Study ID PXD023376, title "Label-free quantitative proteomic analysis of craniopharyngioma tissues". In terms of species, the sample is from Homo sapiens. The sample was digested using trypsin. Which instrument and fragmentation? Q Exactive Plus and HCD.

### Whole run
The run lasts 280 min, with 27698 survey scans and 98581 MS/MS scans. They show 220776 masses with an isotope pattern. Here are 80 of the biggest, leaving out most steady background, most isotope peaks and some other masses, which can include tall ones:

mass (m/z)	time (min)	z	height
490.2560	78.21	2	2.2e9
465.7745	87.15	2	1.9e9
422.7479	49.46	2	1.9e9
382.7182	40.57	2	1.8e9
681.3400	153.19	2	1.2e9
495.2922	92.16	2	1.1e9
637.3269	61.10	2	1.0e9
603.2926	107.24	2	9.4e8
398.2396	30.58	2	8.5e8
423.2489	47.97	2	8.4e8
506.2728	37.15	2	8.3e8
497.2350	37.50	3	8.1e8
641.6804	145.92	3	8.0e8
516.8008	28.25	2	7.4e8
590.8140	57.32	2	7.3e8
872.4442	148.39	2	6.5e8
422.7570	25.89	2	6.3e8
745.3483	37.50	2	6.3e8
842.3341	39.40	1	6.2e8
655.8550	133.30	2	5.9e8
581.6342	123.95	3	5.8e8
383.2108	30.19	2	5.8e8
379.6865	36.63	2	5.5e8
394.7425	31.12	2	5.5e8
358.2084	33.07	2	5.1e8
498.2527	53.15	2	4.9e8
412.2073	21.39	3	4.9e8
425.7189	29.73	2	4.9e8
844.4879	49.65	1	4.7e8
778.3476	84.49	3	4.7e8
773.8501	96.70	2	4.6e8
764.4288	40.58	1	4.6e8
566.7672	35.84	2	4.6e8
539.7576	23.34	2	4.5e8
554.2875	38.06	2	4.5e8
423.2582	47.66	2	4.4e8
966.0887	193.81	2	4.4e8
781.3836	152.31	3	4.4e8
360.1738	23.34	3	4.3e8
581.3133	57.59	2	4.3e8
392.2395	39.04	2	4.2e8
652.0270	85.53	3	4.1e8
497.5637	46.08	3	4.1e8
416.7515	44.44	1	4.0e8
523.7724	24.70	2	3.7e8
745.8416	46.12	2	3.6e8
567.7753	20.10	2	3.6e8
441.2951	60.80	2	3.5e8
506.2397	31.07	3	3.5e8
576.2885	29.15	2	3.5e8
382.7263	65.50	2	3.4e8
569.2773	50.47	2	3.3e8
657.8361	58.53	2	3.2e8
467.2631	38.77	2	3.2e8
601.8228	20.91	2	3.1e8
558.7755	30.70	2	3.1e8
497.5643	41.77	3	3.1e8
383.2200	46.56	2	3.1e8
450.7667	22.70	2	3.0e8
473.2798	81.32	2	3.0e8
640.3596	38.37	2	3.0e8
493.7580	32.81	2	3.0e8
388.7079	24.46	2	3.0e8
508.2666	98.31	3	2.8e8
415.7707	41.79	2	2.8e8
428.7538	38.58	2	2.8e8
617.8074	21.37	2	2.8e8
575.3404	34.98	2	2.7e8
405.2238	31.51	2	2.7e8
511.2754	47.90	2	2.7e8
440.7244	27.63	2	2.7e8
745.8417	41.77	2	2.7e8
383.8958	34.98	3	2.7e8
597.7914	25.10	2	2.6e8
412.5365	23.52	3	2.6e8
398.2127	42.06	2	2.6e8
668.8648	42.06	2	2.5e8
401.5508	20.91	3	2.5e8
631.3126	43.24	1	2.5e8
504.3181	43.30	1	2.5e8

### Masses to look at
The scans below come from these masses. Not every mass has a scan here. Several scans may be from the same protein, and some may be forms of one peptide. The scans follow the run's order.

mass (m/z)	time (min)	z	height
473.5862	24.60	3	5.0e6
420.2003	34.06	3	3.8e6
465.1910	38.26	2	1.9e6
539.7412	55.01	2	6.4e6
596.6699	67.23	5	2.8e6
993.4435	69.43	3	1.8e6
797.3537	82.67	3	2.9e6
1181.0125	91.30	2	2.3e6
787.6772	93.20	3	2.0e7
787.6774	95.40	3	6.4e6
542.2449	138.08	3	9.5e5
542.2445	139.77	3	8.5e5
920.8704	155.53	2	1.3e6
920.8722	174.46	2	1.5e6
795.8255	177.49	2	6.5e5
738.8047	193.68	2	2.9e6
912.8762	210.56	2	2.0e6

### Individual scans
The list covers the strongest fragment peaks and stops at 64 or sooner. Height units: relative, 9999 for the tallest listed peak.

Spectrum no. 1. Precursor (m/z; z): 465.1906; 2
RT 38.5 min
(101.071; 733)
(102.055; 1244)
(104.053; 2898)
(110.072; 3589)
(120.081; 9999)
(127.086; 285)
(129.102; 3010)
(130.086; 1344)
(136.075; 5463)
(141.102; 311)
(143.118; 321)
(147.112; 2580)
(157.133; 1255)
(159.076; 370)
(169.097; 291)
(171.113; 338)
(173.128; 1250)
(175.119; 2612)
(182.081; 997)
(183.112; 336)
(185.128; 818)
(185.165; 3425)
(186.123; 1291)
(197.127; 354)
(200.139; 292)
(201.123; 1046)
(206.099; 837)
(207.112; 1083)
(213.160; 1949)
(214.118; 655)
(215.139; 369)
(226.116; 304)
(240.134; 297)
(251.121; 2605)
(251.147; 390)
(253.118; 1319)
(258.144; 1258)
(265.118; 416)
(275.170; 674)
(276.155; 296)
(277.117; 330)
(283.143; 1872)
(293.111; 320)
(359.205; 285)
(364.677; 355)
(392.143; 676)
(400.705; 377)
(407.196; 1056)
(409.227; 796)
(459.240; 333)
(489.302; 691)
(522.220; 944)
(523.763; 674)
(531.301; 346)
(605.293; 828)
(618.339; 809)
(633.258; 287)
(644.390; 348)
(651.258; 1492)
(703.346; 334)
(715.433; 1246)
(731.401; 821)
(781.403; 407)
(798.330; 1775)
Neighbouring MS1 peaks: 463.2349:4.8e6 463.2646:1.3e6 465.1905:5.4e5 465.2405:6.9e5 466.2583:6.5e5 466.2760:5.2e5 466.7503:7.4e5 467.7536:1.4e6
Annotation:
y1 147.112
y2 276.155
y3 407.196
y4 522.220
y5 651.258
y6 798.330
y1-H2O 129.102
y1-NH3 130.086
y2-H2O 258.144
y5-H2O 633.258
a2 251.121
internal FED 392.143
imm(E) 102.055
imm(M) 104.053
imm(F) 120.081
Interpretation: MFEDMEK (99%)
Source protein: DnaJ homolog subfamily B member 9 (DNAJB9, Q9UBS3)

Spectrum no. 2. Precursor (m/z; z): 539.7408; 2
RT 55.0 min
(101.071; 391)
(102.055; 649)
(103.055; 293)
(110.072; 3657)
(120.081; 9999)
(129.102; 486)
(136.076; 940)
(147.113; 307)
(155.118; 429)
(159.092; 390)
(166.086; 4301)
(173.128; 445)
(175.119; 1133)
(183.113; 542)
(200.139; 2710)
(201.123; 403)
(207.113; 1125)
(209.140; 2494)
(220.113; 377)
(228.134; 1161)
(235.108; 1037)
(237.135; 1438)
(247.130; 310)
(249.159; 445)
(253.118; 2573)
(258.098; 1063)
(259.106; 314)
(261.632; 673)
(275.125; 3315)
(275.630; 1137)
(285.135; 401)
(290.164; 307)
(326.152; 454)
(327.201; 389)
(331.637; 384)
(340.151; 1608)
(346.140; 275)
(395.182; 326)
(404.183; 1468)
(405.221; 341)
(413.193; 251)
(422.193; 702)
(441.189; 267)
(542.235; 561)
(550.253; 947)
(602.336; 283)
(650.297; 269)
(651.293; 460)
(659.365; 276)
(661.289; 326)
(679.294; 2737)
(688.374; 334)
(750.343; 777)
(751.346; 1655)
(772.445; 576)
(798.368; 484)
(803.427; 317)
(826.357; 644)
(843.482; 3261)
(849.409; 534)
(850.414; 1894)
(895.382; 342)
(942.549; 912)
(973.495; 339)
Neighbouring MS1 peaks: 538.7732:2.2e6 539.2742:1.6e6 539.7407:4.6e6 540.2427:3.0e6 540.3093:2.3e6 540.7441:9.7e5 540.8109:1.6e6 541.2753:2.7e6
Annotation:
y1 166.086
y2 253.118
b2 275.125
b3 422.193
b4 550.253
b4++ 275.630
b5 679.294
b5++ 340.151
b6 826.357
y2-H2O 235.108
b3-H2O 404.183
b5-H2O 661.289
b5-NH3++ 331.637
b7-H2O 895.382
a2 247.130
a6 798.368
internal HF 285.135
internal HFQ 413.193
internal HFQE 542.235
imm(Q) 101.071
imm(E) 102.055
imm(H) 110.072
imm(F) 120.081
Interpretation: HHFQEFSF (99%)
Source protein: DnaJ homolog subfamily B member 9 (DNAJB9, Q9UBS3)

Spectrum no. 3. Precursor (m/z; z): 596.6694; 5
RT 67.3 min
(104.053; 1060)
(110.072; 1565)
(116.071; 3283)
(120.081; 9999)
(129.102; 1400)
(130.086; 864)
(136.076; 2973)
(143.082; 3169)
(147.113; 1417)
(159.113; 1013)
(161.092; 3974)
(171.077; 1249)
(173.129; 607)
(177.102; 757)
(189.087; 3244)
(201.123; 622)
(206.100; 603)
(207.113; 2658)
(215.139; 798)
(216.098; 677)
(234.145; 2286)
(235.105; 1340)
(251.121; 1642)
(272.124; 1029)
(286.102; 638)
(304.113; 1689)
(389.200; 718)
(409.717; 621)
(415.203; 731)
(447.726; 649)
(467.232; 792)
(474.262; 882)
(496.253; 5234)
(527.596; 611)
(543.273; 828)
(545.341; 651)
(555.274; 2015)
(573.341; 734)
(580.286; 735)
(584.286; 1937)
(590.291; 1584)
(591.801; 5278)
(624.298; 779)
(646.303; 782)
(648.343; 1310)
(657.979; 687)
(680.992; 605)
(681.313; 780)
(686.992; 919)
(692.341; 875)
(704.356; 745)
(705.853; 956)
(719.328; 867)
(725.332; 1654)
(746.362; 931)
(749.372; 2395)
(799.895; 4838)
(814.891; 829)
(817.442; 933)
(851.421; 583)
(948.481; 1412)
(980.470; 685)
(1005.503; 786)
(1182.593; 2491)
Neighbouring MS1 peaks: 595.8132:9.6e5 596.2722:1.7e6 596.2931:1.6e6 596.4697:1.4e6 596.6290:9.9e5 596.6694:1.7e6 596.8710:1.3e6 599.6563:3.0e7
Annotation:
y1 147.113
y2 234.145
y3++ 161.092
y7++ 409.717
y8++ 467.232
y11++ 646.303
y13++ 746.362
y14++ 814.891
y16+++ 624.298
y17+++ 657.979
y18+++ 686.992
y19+++ 725.332
y1-H2O 129.102
y1-NH3 130.086
a2 251.121
internal DST-H2O 286.102
internal DST 304.113
imm(M) 104.053
imm(H) 110.072
imm(F) 120.081
Interpretation: MFSFSGFDSTNQHTVQTEN(deam)RFHGSSK isolated at M+2 (55%)
Source protein: DnaJ homolog subfamily B member 9 (DNAJB9, Q9UBS3), if the peptide is right

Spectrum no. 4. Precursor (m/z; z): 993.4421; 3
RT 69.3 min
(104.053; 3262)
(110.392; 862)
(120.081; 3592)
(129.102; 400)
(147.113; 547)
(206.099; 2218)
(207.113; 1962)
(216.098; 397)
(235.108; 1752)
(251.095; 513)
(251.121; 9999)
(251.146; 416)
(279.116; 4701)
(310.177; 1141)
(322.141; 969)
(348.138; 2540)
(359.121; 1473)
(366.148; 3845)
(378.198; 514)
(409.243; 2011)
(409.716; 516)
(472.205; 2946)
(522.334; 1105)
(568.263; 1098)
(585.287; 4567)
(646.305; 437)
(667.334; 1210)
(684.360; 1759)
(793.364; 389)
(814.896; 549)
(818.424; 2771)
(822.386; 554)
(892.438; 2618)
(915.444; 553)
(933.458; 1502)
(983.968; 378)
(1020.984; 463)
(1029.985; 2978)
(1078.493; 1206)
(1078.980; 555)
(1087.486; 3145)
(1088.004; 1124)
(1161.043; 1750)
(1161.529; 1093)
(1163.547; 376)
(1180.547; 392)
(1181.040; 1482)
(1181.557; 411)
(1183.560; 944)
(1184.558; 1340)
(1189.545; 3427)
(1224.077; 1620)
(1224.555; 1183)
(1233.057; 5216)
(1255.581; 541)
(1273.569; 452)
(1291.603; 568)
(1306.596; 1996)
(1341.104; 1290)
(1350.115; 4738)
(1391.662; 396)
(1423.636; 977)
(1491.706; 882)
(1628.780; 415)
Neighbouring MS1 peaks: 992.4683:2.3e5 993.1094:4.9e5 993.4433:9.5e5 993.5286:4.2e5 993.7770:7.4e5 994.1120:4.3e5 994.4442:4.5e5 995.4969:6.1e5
Annotation:
y1 147.113
y4 378.198
y7 818.424
y7++ 409.716
y8 933.458
y10 1163.547
y11 1291.603
y11++ 646.305
y13 1491.706
y14 1628.780
y14++ 814.896
y18++ 1029.985
y19++ 1087.486
y20++ 1161.043
y21++ 1189.545
y22++ 1233.057
y23++ 1306.596
y24++ 1350.115
y25++ 1423.636
b2 279.116
b3 366.148
y1-H2O 129.102
y8-H2O 915.444
y18-H2O++ 1020.984
y19-H2O++ 1078.493
y19-NH3++ 1078.980
y21-H2O++ 1180.547
y21-NH3++ 1181.040
y22-NH3++ 1224.555
y24-H2O++ 1341.104
b3-H2O 348.138
a2 251.121
internal FS-CO 207.113
internal TN 216.098
internal FS 235.108
internal SFS 322.141
imm(M) 104.053
imm(F) 120.081
Interpretation: MFSFSGFDSTNQHTVQTEN(deam)RFHGSSK isolated at M+1 (65%)
Source protein: DnaJ homolog subfamily B member 9 (DNAJB9, Q9UBS3), if the peptide is right

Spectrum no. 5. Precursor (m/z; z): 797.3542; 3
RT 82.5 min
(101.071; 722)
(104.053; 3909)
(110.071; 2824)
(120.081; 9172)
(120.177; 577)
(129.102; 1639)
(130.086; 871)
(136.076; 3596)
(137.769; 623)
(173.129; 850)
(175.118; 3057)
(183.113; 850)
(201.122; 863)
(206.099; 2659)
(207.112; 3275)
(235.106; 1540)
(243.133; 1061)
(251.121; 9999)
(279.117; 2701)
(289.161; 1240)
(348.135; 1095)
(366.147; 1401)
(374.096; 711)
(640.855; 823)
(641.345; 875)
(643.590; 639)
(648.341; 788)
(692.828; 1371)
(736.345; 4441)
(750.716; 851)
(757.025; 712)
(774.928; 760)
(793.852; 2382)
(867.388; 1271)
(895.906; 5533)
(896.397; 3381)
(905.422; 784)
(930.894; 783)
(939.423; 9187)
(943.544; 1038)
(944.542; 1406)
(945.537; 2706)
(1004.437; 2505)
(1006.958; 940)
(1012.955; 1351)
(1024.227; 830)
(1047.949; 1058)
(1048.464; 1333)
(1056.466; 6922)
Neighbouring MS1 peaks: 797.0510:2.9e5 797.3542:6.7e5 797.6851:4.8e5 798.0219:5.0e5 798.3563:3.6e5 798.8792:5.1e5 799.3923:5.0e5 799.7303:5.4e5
Annotation:
y1 175.118
y2 289.161
y11++ 692.828
y12++ 736.345
y13++ 793.852
y14++ 867.388
y15++ 895.906
y16++ 939.423
y17++ 1012.955
y18++ 1056.466
b2 279.117
b3 366.147
y16-NH3++ 930.894
y17-NH3++ 1004.437
y18-NH3++ 1047.949
b3-H2O 348.135
a2 251.121
internal TV-CO 173.129
internal TV-H2O 183.113
internal TV 201.122
internal FS-CO 207.112
internal FS 235.106
imm(Q) 101.071
imm(M) 104.053
imm(H) 110.071
imm(F) 120.081
Interpretation: MFSFSGFDSTNQH(cam)TVQTENR (60%)
Source protein: DnaJ homolog subfamily B member 9 (DNAJB9, Q9UBS3), if the peptide is right

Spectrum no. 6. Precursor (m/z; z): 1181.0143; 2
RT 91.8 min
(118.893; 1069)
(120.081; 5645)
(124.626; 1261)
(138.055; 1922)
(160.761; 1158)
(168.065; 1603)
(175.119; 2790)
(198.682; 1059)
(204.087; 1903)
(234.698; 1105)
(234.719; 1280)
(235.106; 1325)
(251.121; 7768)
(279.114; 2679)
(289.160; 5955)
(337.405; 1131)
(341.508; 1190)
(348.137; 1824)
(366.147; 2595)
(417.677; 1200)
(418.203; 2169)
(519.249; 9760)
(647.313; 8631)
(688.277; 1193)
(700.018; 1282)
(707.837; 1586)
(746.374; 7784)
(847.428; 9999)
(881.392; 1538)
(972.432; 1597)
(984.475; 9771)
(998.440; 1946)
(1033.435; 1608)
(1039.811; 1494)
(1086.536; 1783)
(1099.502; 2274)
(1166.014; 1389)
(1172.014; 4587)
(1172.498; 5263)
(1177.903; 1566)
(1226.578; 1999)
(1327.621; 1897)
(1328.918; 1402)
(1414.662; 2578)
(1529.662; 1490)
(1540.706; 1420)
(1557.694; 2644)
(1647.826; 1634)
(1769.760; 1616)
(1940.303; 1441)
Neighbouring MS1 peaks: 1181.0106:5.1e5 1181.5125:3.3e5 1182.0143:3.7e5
Annotation: -
Interpretation: unidentified

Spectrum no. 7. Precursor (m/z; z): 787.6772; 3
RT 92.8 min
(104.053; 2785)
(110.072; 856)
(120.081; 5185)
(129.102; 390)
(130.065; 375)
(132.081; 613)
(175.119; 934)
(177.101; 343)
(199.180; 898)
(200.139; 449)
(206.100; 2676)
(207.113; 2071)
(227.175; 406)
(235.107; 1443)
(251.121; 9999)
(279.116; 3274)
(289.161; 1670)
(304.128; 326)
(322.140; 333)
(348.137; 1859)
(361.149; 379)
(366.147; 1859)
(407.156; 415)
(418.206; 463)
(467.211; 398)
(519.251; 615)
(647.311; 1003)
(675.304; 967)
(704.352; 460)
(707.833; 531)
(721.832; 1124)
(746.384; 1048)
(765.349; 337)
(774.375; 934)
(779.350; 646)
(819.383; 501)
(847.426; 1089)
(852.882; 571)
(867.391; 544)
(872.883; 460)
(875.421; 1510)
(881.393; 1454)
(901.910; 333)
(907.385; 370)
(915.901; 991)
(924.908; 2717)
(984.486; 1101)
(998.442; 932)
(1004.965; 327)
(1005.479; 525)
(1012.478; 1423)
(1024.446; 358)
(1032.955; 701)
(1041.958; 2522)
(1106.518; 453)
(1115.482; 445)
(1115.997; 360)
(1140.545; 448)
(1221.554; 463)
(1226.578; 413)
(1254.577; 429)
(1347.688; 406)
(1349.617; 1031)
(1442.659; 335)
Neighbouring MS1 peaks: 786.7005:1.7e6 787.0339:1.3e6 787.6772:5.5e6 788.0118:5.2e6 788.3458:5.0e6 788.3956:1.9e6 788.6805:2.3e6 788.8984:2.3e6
Annotation:
y1 175.119
y2 289.161
y3 418.206
y4 519.251
y5 647.311
y6 746.384
y7 875.421
y8 1012.478
y9 1140.545
y10 1254.577
y12 1442.659
y12++ 721.832
y13++ 779.350
y14++ 852.882
y15++ 881.393
y16++ 924.908
y17++ 998.442
y18++ 1041.958
y19++ 1115.482
b2 279.116
b3 366.147
y15-NH3++ 872.883
y16-H2O++ 915.901
y18-H2O++ 1032.955
b3-H2O 348.137
a2 251.121
internal FS-CO 207.113
internal FS 235.107
internal SFS-H2O 304.128
internal SFS 322.140
internal SGFD 407.156
imm(M) 104.053
imm(H) 110.072
imm(F) 120.081
Interpretation: MFSFSGFDSTNQHT(fo)VQTENR (70%)
Source protein: DnaJ homolog subfamily B member 9 (DNAJB9, Q9UBS3), if the peptide is right

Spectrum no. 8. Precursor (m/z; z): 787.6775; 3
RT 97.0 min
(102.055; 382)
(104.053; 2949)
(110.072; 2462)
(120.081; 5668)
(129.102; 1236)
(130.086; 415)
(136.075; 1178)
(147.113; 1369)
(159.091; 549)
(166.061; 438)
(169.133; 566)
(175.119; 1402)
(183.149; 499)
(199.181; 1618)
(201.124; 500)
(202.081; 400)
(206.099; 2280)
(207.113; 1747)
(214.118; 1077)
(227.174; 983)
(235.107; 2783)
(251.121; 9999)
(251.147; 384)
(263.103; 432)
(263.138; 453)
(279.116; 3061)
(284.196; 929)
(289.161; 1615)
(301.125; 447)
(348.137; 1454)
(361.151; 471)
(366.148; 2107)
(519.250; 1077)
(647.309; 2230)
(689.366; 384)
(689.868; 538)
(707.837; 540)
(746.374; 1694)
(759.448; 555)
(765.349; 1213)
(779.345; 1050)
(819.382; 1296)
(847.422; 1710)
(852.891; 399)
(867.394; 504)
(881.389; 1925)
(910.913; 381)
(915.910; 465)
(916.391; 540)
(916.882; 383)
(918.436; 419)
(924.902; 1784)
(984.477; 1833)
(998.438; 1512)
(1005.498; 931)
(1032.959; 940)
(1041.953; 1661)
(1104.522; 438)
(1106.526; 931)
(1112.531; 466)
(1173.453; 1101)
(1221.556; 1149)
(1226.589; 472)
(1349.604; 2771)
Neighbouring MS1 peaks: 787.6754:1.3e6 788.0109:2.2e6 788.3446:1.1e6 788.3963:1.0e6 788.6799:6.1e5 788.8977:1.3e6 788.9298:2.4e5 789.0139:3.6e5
Annotation:
y1 175.119
y2 289.161
y4 519.250
y5 647.309
y6 746.374
y7 847.422
y8 984.477
y9 1112.531
y10 1226.589
y12++ 707.837
y13++ 765.349
y15++ 867.394
y16++ 924.902
y17++ 998.438
y18++ 1041.953
b2 279.116
b3 366.148
y16-H2O++ 915.910
y16-NH3++ 916.391
y18-H2O++ 1032.959
b3-H2O 348.137
a2 251.121
internal TV 201.124
internal FS-CO 207.113
internal FS 235.107
internal FS(fo) 263.103
imm(E) 102.055
imm(M) 104.053
imm(H) 110.072
imm(F) 120.081
Interpretation: MFSFS(fo)GFDSTNQHTVQTENR (50%); alternatively MFSFSGFDS(fo)TNQHTVQTENR (20%); alternatively MFSFSGFDST(fo)NQHTVQTENR (10%)
Source protein: DnaJ homolog subfamily B member 9 (DNAJB9, Q9UBS3), if the peptide is right

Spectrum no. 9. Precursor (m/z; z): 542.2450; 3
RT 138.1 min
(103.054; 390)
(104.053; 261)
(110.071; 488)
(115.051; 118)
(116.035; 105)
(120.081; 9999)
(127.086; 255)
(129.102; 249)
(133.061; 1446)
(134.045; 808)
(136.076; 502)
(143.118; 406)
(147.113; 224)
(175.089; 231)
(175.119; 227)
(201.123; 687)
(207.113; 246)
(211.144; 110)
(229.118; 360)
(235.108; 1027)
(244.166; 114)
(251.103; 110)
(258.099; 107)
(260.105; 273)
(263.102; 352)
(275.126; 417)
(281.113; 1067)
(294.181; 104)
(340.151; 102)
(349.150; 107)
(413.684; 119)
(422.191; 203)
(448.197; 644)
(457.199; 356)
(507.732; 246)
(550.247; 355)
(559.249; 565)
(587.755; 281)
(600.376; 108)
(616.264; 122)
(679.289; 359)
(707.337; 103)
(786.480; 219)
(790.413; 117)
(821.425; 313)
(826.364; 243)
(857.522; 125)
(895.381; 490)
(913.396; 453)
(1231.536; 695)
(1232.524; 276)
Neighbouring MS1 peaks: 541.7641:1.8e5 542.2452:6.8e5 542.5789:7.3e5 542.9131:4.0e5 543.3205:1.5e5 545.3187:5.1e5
Relative to scan 2, the neutral mass is about 546.25 Da heavier. Recurring here: that scan's b2, b3, b4, b5, b5++ and b6.
Annotation:
y1 134.045
y2 281.113
b2 275.126
b3 422.191
b4 550.247
b5 679.289
b5++ 340.151
b6 826.364
b6++ 413.684
b7 913.396
b7++ 457.199
b9++ 559.249
b10++ 587.755
b11 1231.536
b11++ 616.264
y1-H2O 116.035
y2-H2O 263.102
b7-H2O 895.381
b7-H2O++ 448.197
internal GG 115.051
internal FS-CO 207.113
internal FS 235.108
internal SFGG 349.150
imm(H) 110.071
imm(F) 120.081
Interpretation: HHFQEFSFGGGLFD (99%)
Source protein: DnaJ homolog subfamily B member 9 (DNAJB9, Q9UBS3)

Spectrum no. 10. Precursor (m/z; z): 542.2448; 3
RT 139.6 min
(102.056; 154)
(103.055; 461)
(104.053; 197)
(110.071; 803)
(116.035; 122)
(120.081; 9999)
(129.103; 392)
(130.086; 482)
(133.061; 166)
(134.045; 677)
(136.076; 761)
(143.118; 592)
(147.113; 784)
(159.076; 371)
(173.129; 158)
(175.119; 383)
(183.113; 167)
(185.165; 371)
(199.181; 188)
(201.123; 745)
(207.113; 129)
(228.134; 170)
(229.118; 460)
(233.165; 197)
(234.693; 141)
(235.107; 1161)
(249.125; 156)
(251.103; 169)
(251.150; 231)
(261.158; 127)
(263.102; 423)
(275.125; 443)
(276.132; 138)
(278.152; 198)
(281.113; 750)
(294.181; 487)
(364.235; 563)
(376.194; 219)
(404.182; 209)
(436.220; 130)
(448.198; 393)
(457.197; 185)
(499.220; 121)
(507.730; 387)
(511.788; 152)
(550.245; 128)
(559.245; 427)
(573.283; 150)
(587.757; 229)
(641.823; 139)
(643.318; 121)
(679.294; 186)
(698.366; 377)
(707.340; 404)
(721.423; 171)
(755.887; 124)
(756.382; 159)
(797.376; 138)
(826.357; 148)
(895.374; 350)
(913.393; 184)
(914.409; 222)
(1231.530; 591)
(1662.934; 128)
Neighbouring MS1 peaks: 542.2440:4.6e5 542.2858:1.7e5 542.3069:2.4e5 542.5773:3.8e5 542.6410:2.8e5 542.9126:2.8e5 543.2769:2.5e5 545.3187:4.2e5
Same precursor as scan 9, but 2 min later. Shared peaks include that scan's b6, b7, b7++, b9++, b10++, b11, y1 and y2.
Annotation:
y1 134.045
y2 281.113
b2 275.125
b5 679.294
b6 826.357
b7 913.393
b7++ 457.197
b9++ 559.245
b10++ 587.757
b11 1231.530
y1-H2O 116.035
y2-H2O 263.102
b3-H2O 404.182
b7-H2O++ 448.198
internal FS-CO 207.113
internal GGL 228.134
internal LF-CO 233.165
internal FS 235.107
internal LF 261.158
internal FQ 276.132
imm(E) 102.056
imm(H) 110.071
imm(F) 120.081
Interpretation: HHFQEFSFGGGLFD (99%)
Source protein: DnaJ homolog subfamily B member 9 (DNAJB9, Q9UBS3)

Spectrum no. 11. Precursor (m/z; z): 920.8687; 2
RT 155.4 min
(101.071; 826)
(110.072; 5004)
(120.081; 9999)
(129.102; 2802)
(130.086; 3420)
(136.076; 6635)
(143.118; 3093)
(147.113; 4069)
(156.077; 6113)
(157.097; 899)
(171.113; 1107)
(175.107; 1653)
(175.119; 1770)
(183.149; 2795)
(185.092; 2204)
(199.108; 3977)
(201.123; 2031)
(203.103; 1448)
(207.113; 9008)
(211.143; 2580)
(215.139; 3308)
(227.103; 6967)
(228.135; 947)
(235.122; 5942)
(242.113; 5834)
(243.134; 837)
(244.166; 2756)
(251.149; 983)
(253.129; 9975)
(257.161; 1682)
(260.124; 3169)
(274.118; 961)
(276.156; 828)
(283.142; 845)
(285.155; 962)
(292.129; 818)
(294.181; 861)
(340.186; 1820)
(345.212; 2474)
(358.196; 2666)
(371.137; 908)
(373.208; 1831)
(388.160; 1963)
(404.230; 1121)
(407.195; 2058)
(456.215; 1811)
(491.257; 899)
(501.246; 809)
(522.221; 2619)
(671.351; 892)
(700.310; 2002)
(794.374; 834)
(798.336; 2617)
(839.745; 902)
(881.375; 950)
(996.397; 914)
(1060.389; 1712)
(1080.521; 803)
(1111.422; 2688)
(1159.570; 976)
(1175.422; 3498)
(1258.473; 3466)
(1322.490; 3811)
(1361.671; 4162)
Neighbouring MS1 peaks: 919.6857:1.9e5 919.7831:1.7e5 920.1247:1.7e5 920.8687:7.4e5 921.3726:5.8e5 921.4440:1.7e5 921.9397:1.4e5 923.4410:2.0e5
Compared with scan 1, the neutral mass is about 911.36 Da heavier. The peaks in common include scan 1's y1, y2, y3, y4 and y6.
Annotation:
y1 147.113
y2 276.156
y3 407.195
y4 522.221
y6 798.336
y8 1060.389
y9 1175.422
y10 1322.490
b3 292.129
y1-H2O 129.102
y1-NH3 130.086
y7-CH4SO 881.375
y8-CH4SO 996.397
y9-CH4SO 1111.422
b3-H2O 274.118
b5-H2O 388.160
b6-H2O 501.246
a2 207.113
internal GGL 228.135
internal GGGL 285.155
imm(F) 120.081
Interpretation: SFGGGLFDDM(ox)FEDMEK (99%)
Source protein: DnaJ homolog subfamily B member 9 (DNAJB9, Q9UBS3)

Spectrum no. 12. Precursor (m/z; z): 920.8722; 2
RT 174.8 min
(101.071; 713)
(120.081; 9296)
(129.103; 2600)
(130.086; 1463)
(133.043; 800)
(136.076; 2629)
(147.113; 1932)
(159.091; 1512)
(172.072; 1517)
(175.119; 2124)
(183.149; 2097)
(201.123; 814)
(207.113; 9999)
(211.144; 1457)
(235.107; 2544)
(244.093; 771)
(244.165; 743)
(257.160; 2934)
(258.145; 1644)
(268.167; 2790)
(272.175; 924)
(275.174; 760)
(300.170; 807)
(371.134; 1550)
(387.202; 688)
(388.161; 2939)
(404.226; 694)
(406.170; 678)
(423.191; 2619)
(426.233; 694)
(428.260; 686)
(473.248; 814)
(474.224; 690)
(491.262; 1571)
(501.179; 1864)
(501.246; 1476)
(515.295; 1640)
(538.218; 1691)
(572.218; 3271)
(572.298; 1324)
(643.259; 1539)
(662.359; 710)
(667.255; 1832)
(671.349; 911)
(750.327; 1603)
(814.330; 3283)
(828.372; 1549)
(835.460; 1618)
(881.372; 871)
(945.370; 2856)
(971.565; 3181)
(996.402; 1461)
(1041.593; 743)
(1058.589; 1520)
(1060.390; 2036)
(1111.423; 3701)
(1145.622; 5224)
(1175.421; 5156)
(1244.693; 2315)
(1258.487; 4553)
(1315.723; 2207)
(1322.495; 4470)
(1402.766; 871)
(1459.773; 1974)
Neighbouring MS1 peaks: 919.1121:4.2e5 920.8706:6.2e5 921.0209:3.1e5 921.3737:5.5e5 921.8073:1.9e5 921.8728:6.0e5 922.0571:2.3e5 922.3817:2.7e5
The same precursor as scan 11, but 19 min later. A modification may sit on another residue here, which would move the fragments between the two sites. Shared peaks include scan 11's y1, y8, y9 and y10.
Annotation:
y1 147.113
y3 423.191
y4 538.218
y5 667.255
y6 814.330
y7 945.370
y8 1060.390
y9 1175.421
y10 1322.495
b2 235.107
b5 406.170
y1-H2O 129.103
y1-NH3 130.086
y2-H2O 258.145
y6-CH4SO 750.327
y7-CH4SO 881.372
y8-CH4SO 996.402
y9-CH4SO 1111.423
y10-CH4SO 1258.487
b5-H2O 388.161
b6-H2O 501.246
a2 207.113
internal GGG 172.072
imm(F) 120.081
Interpretation: SFGGGLFDDMFEDM(ox)EK (99%)
Source protein: DnaJ homolog subfamily B member 9 (DNAJB9, Q9UBS3)

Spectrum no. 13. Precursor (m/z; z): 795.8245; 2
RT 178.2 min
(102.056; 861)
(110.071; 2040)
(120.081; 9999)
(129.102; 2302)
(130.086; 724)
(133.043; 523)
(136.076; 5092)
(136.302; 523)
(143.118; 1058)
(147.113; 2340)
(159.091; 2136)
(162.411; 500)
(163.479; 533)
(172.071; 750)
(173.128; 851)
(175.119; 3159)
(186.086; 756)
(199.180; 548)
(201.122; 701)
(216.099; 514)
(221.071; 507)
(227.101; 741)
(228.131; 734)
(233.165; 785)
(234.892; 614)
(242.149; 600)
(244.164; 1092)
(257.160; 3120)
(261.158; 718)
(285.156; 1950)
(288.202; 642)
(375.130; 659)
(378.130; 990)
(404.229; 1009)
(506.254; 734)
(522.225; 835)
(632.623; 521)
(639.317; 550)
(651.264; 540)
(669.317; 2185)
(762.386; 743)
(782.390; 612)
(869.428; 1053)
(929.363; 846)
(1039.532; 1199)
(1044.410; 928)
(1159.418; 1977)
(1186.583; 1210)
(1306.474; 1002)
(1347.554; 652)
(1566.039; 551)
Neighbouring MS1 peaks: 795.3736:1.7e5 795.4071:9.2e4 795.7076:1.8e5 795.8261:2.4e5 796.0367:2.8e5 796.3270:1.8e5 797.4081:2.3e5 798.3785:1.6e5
Relative to scan 1, the neutral mass is about 661.27 Da heavier. Shared peaks include scan 1's y1, y4 and y5.
Annotation:
y1 147.113
y4 522.225
y5 651.264
y7 929.363
y8 1044.410
y9 1159.418
y10 1306.474
b3 172.071
b4 285.156
y1-H2O 129.102
y1-NH3 130.086
a4 257.160
internal GGL 228.131
internal FDD 378.130
imm(E) 102.056
imm(F) 120.081
Interpretation: GGGLFDDMFEDMEK (99%)
Source protein: DnaJ homolog subfamily B member 9 (DNAJB9, Q9UBS3)

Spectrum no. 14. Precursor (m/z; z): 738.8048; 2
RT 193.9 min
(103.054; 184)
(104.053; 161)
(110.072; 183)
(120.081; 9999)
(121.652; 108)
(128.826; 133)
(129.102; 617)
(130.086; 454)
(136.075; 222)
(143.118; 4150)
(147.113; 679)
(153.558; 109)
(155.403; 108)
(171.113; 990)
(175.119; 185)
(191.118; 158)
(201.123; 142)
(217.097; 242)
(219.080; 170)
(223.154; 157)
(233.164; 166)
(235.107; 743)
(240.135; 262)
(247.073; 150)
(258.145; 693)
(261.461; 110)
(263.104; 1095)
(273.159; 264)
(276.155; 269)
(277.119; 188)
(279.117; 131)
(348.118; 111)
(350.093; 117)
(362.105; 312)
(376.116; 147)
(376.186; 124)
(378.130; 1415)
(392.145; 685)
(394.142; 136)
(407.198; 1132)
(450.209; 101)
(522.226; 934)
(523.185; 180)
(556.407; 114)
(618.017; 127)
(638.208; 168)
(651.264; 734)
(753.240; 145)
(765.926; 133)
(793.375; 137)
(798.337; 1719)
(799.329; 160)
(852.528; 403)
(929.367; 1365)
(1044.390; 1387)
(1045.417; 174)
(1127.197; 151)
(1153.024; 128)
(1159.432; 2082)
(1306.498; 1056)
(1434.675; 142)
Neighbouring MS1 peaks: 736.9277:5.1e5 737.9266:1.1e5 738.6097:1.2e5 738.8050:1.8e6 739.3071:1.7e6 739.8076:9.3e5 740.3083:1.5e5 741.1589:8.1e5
Against scan 13, this peptide measures about 114.04 Da lighter. Recurring here: that scan's y1, y4, y5, y7, y8, y9 and y10. Shifted by that mass: that scan's b4 to 171.113 (b2 here).
Annotation:
y1 147.113
y2 276.155
y3 407.198
y4 522.226
y5 651.264
y6 798.337
y7 929.367
y8 1044.390
y9 1159.432
y10 1306.498
b2 171.113
y1-H2O 129.102
y1-NH3 130.086
y2-H2O 258.145
a2 143.118
internal DM-CO 219.080
internal FD-CO 235.107
internal DM 247.073
internal FD 263.104
internal FE 277.119
internal MF 279.117
internal DDM 362.105
internal EDM 376.116
internal LFD 376.186
internal FDD 378.130
internal FED 392.145
internal DMF 394.142
internal DMFE 523.185
imm(M) 104.053
imm(F) 120.081
Interpretation: GLFDDMFEDMEK (99%)
Source protein: DnaJ homolog subfamily B member 9 (DNAJB9, Q9UBS3)

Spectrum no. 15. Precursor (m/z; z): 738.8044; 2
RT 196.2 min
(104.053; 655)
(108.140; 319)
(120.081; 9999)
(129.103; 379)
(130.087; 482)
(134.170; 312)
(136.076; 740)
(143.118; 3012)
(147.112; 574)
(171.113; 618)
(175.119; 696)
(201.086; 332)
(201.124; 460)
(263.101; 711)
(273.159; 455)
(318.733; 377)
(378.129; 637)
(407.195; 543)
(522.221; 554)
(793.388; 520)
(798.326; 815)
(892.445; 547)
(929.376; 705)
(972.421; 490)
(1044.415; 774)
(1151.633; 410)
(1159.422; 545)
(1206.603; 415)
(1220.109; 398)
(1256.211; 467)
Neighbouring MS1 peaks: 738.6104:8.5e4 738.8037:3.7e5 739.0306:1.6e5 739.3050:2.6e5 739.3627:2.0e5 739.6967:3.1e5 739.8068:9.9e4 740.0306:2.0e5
The same precursor as scan 14, but 2 min later. Recurring here: scan 14's b2, y1, y3, y4, y6, y7 and y9.
Annotation:
y1 147.112
y3 407.195
y4 522.221
y6 798.326
y7 929.376
y9 1159.422
b2 171.113
y1-H2O 129.103
y1-NH3 130.087
a2 143.118
internal FD 263.101
internal FDD 378.129
imm(M) 104.053
imm(F) 120.081
Interpretation: GLFDDMFEDMEK (99%)
Source protein: DnaJ homolog subfamily B member 9 (DNAJB9, Q9UBS3)

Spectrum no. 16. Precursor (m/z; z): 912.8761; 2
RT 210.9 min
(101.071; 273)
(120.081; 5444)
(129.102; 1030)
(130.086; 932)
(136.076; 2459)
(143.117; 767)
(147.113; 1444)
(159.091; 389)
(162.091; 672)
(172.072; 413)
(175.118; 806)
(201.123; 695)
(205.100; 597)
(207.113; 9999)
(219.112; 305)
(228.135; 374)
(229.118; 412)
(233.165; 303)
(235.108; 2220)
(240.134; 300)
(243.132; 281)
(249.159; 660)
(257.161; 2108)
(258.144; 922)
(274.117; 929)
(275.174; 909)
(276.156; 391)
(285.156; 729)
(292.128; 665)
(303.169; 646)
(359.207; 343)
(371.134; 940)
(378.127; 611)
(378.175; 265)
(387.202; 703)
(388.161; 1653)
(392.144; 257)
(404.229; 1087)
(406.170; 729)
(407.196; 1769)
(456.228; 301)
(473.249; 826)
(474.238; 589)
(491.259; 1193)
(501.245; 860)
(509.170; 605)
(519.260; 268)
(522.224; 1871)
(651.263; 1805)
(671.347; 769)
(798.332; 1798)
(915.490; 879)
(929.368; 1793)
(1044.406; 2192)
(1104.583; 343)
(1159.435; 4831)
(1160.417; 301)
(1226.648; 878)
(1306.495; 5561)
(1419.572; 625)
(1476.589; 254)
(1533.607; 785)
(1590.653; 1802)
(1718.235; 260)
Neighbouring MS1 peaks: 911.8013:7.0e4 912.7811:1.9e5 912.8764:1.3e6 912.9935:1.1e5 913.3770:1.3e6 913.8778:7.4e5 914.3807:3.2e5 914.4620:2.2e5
Compared with scan 11, the neutral mass is about 15.99 Da lighter. Recurring here: scan 11's b3, y1, y2, y3, y4 and y6. Shifted by that mass: scan 11's y8 to 1044.406, y9 to 1159.435, y10 to 1306.495.
Annotation:
y1 147.113
y2 276.156
y3 407.196
y4 522.224
y5 651.263
y6 798.332
y7 929.368
y8 1044.406
y9 1159.435
y10 1306.495
y11 1419.572
y12 1476.589
y13 1533.607
y14 1590.653
b2 235.108
b3 292.128
b5 406.170
b6 519.260
y1-H2O 129.102
y1-NH3 130.086
y2-H2O 258.144
b3-H2O 274.117
b5-H2O 388.161
b6-H2O 501.245
a2 207.113
a5 378.175
a6 491.259
internal GGG 172.072
internal GGL 228.135
internal GGGL 285.156
internal FDD 378.127
internal FED 392.144
internal FDDM 509.170
imm(F) 120.081
Interpretation: SFGGGLFDDMFEDMEK (99%)
Source protein: DnaJ homolog subfamily B member 9 (DNAJB9, Q9UBS3)

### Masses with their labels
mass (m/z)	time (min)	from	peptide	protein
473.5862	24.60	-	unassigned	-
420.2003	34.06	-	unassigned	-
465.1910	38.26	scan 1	MFEDMEK	DNAJB9
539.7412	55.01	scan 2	HHFQEFSF	DNAJB9
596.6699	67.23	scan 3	MFSFSGFDSTNQHTVQTEN(deam)RFHGSSK isolated at M+2 (uncertain)	DNAJB9, if the peptide is right
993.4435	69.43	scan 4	MFSFSGFDSTNQHTVQTEN(deam)RFHGSSK isolated at M+1 (uncertain)	DNAJB9, if the peptide is right
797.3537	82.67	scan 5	MFSFSGFDSTNQH(cam)TVQTENR (uncertain)	DNAJB9, if the peptide is right
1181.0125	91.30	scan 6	unassigned	-
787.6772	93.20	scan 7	MFSFSGFDSTNQHT(fo)VQTENR (uncertain)	DNAJB9, if the peptide is right
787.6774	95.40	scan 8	MFSFS(fo)GFDSTNQHTVQTENR (uncertain)	DNAJB9, if the peptide is right
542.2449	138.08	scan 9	HHFQEFSFGGGLFD	DNAJB9
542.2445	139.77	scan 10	HHFQEFSFGGGLFD	DNAJB9
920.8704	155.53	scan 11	SFGGGLFDDM(ox)FEDMEK	DNAJB9
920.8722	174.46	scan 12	SFGGGLFDDMFEDM(ox)EK	DNAJB9
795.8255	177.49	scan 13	GGGLFDDMFEDMEK	DNAJB9
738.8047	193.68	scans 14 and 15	GLFDDMFEDMEK	DNAJB9
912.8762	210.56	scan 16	SFGGGLFDDMFEDMEK	DNAJB9

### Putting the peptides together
- Scans 1, 2, 9, 10, 11, 12, 13, 14, 15 and 16: 6 peptides of DnaJ homolog subfamily B member 9 (DNAJB9, Q9UBS3). These scans cover residues 154-175 of its 223 residues. Scans 3, 4, 5, 7 and 8 may belong here too.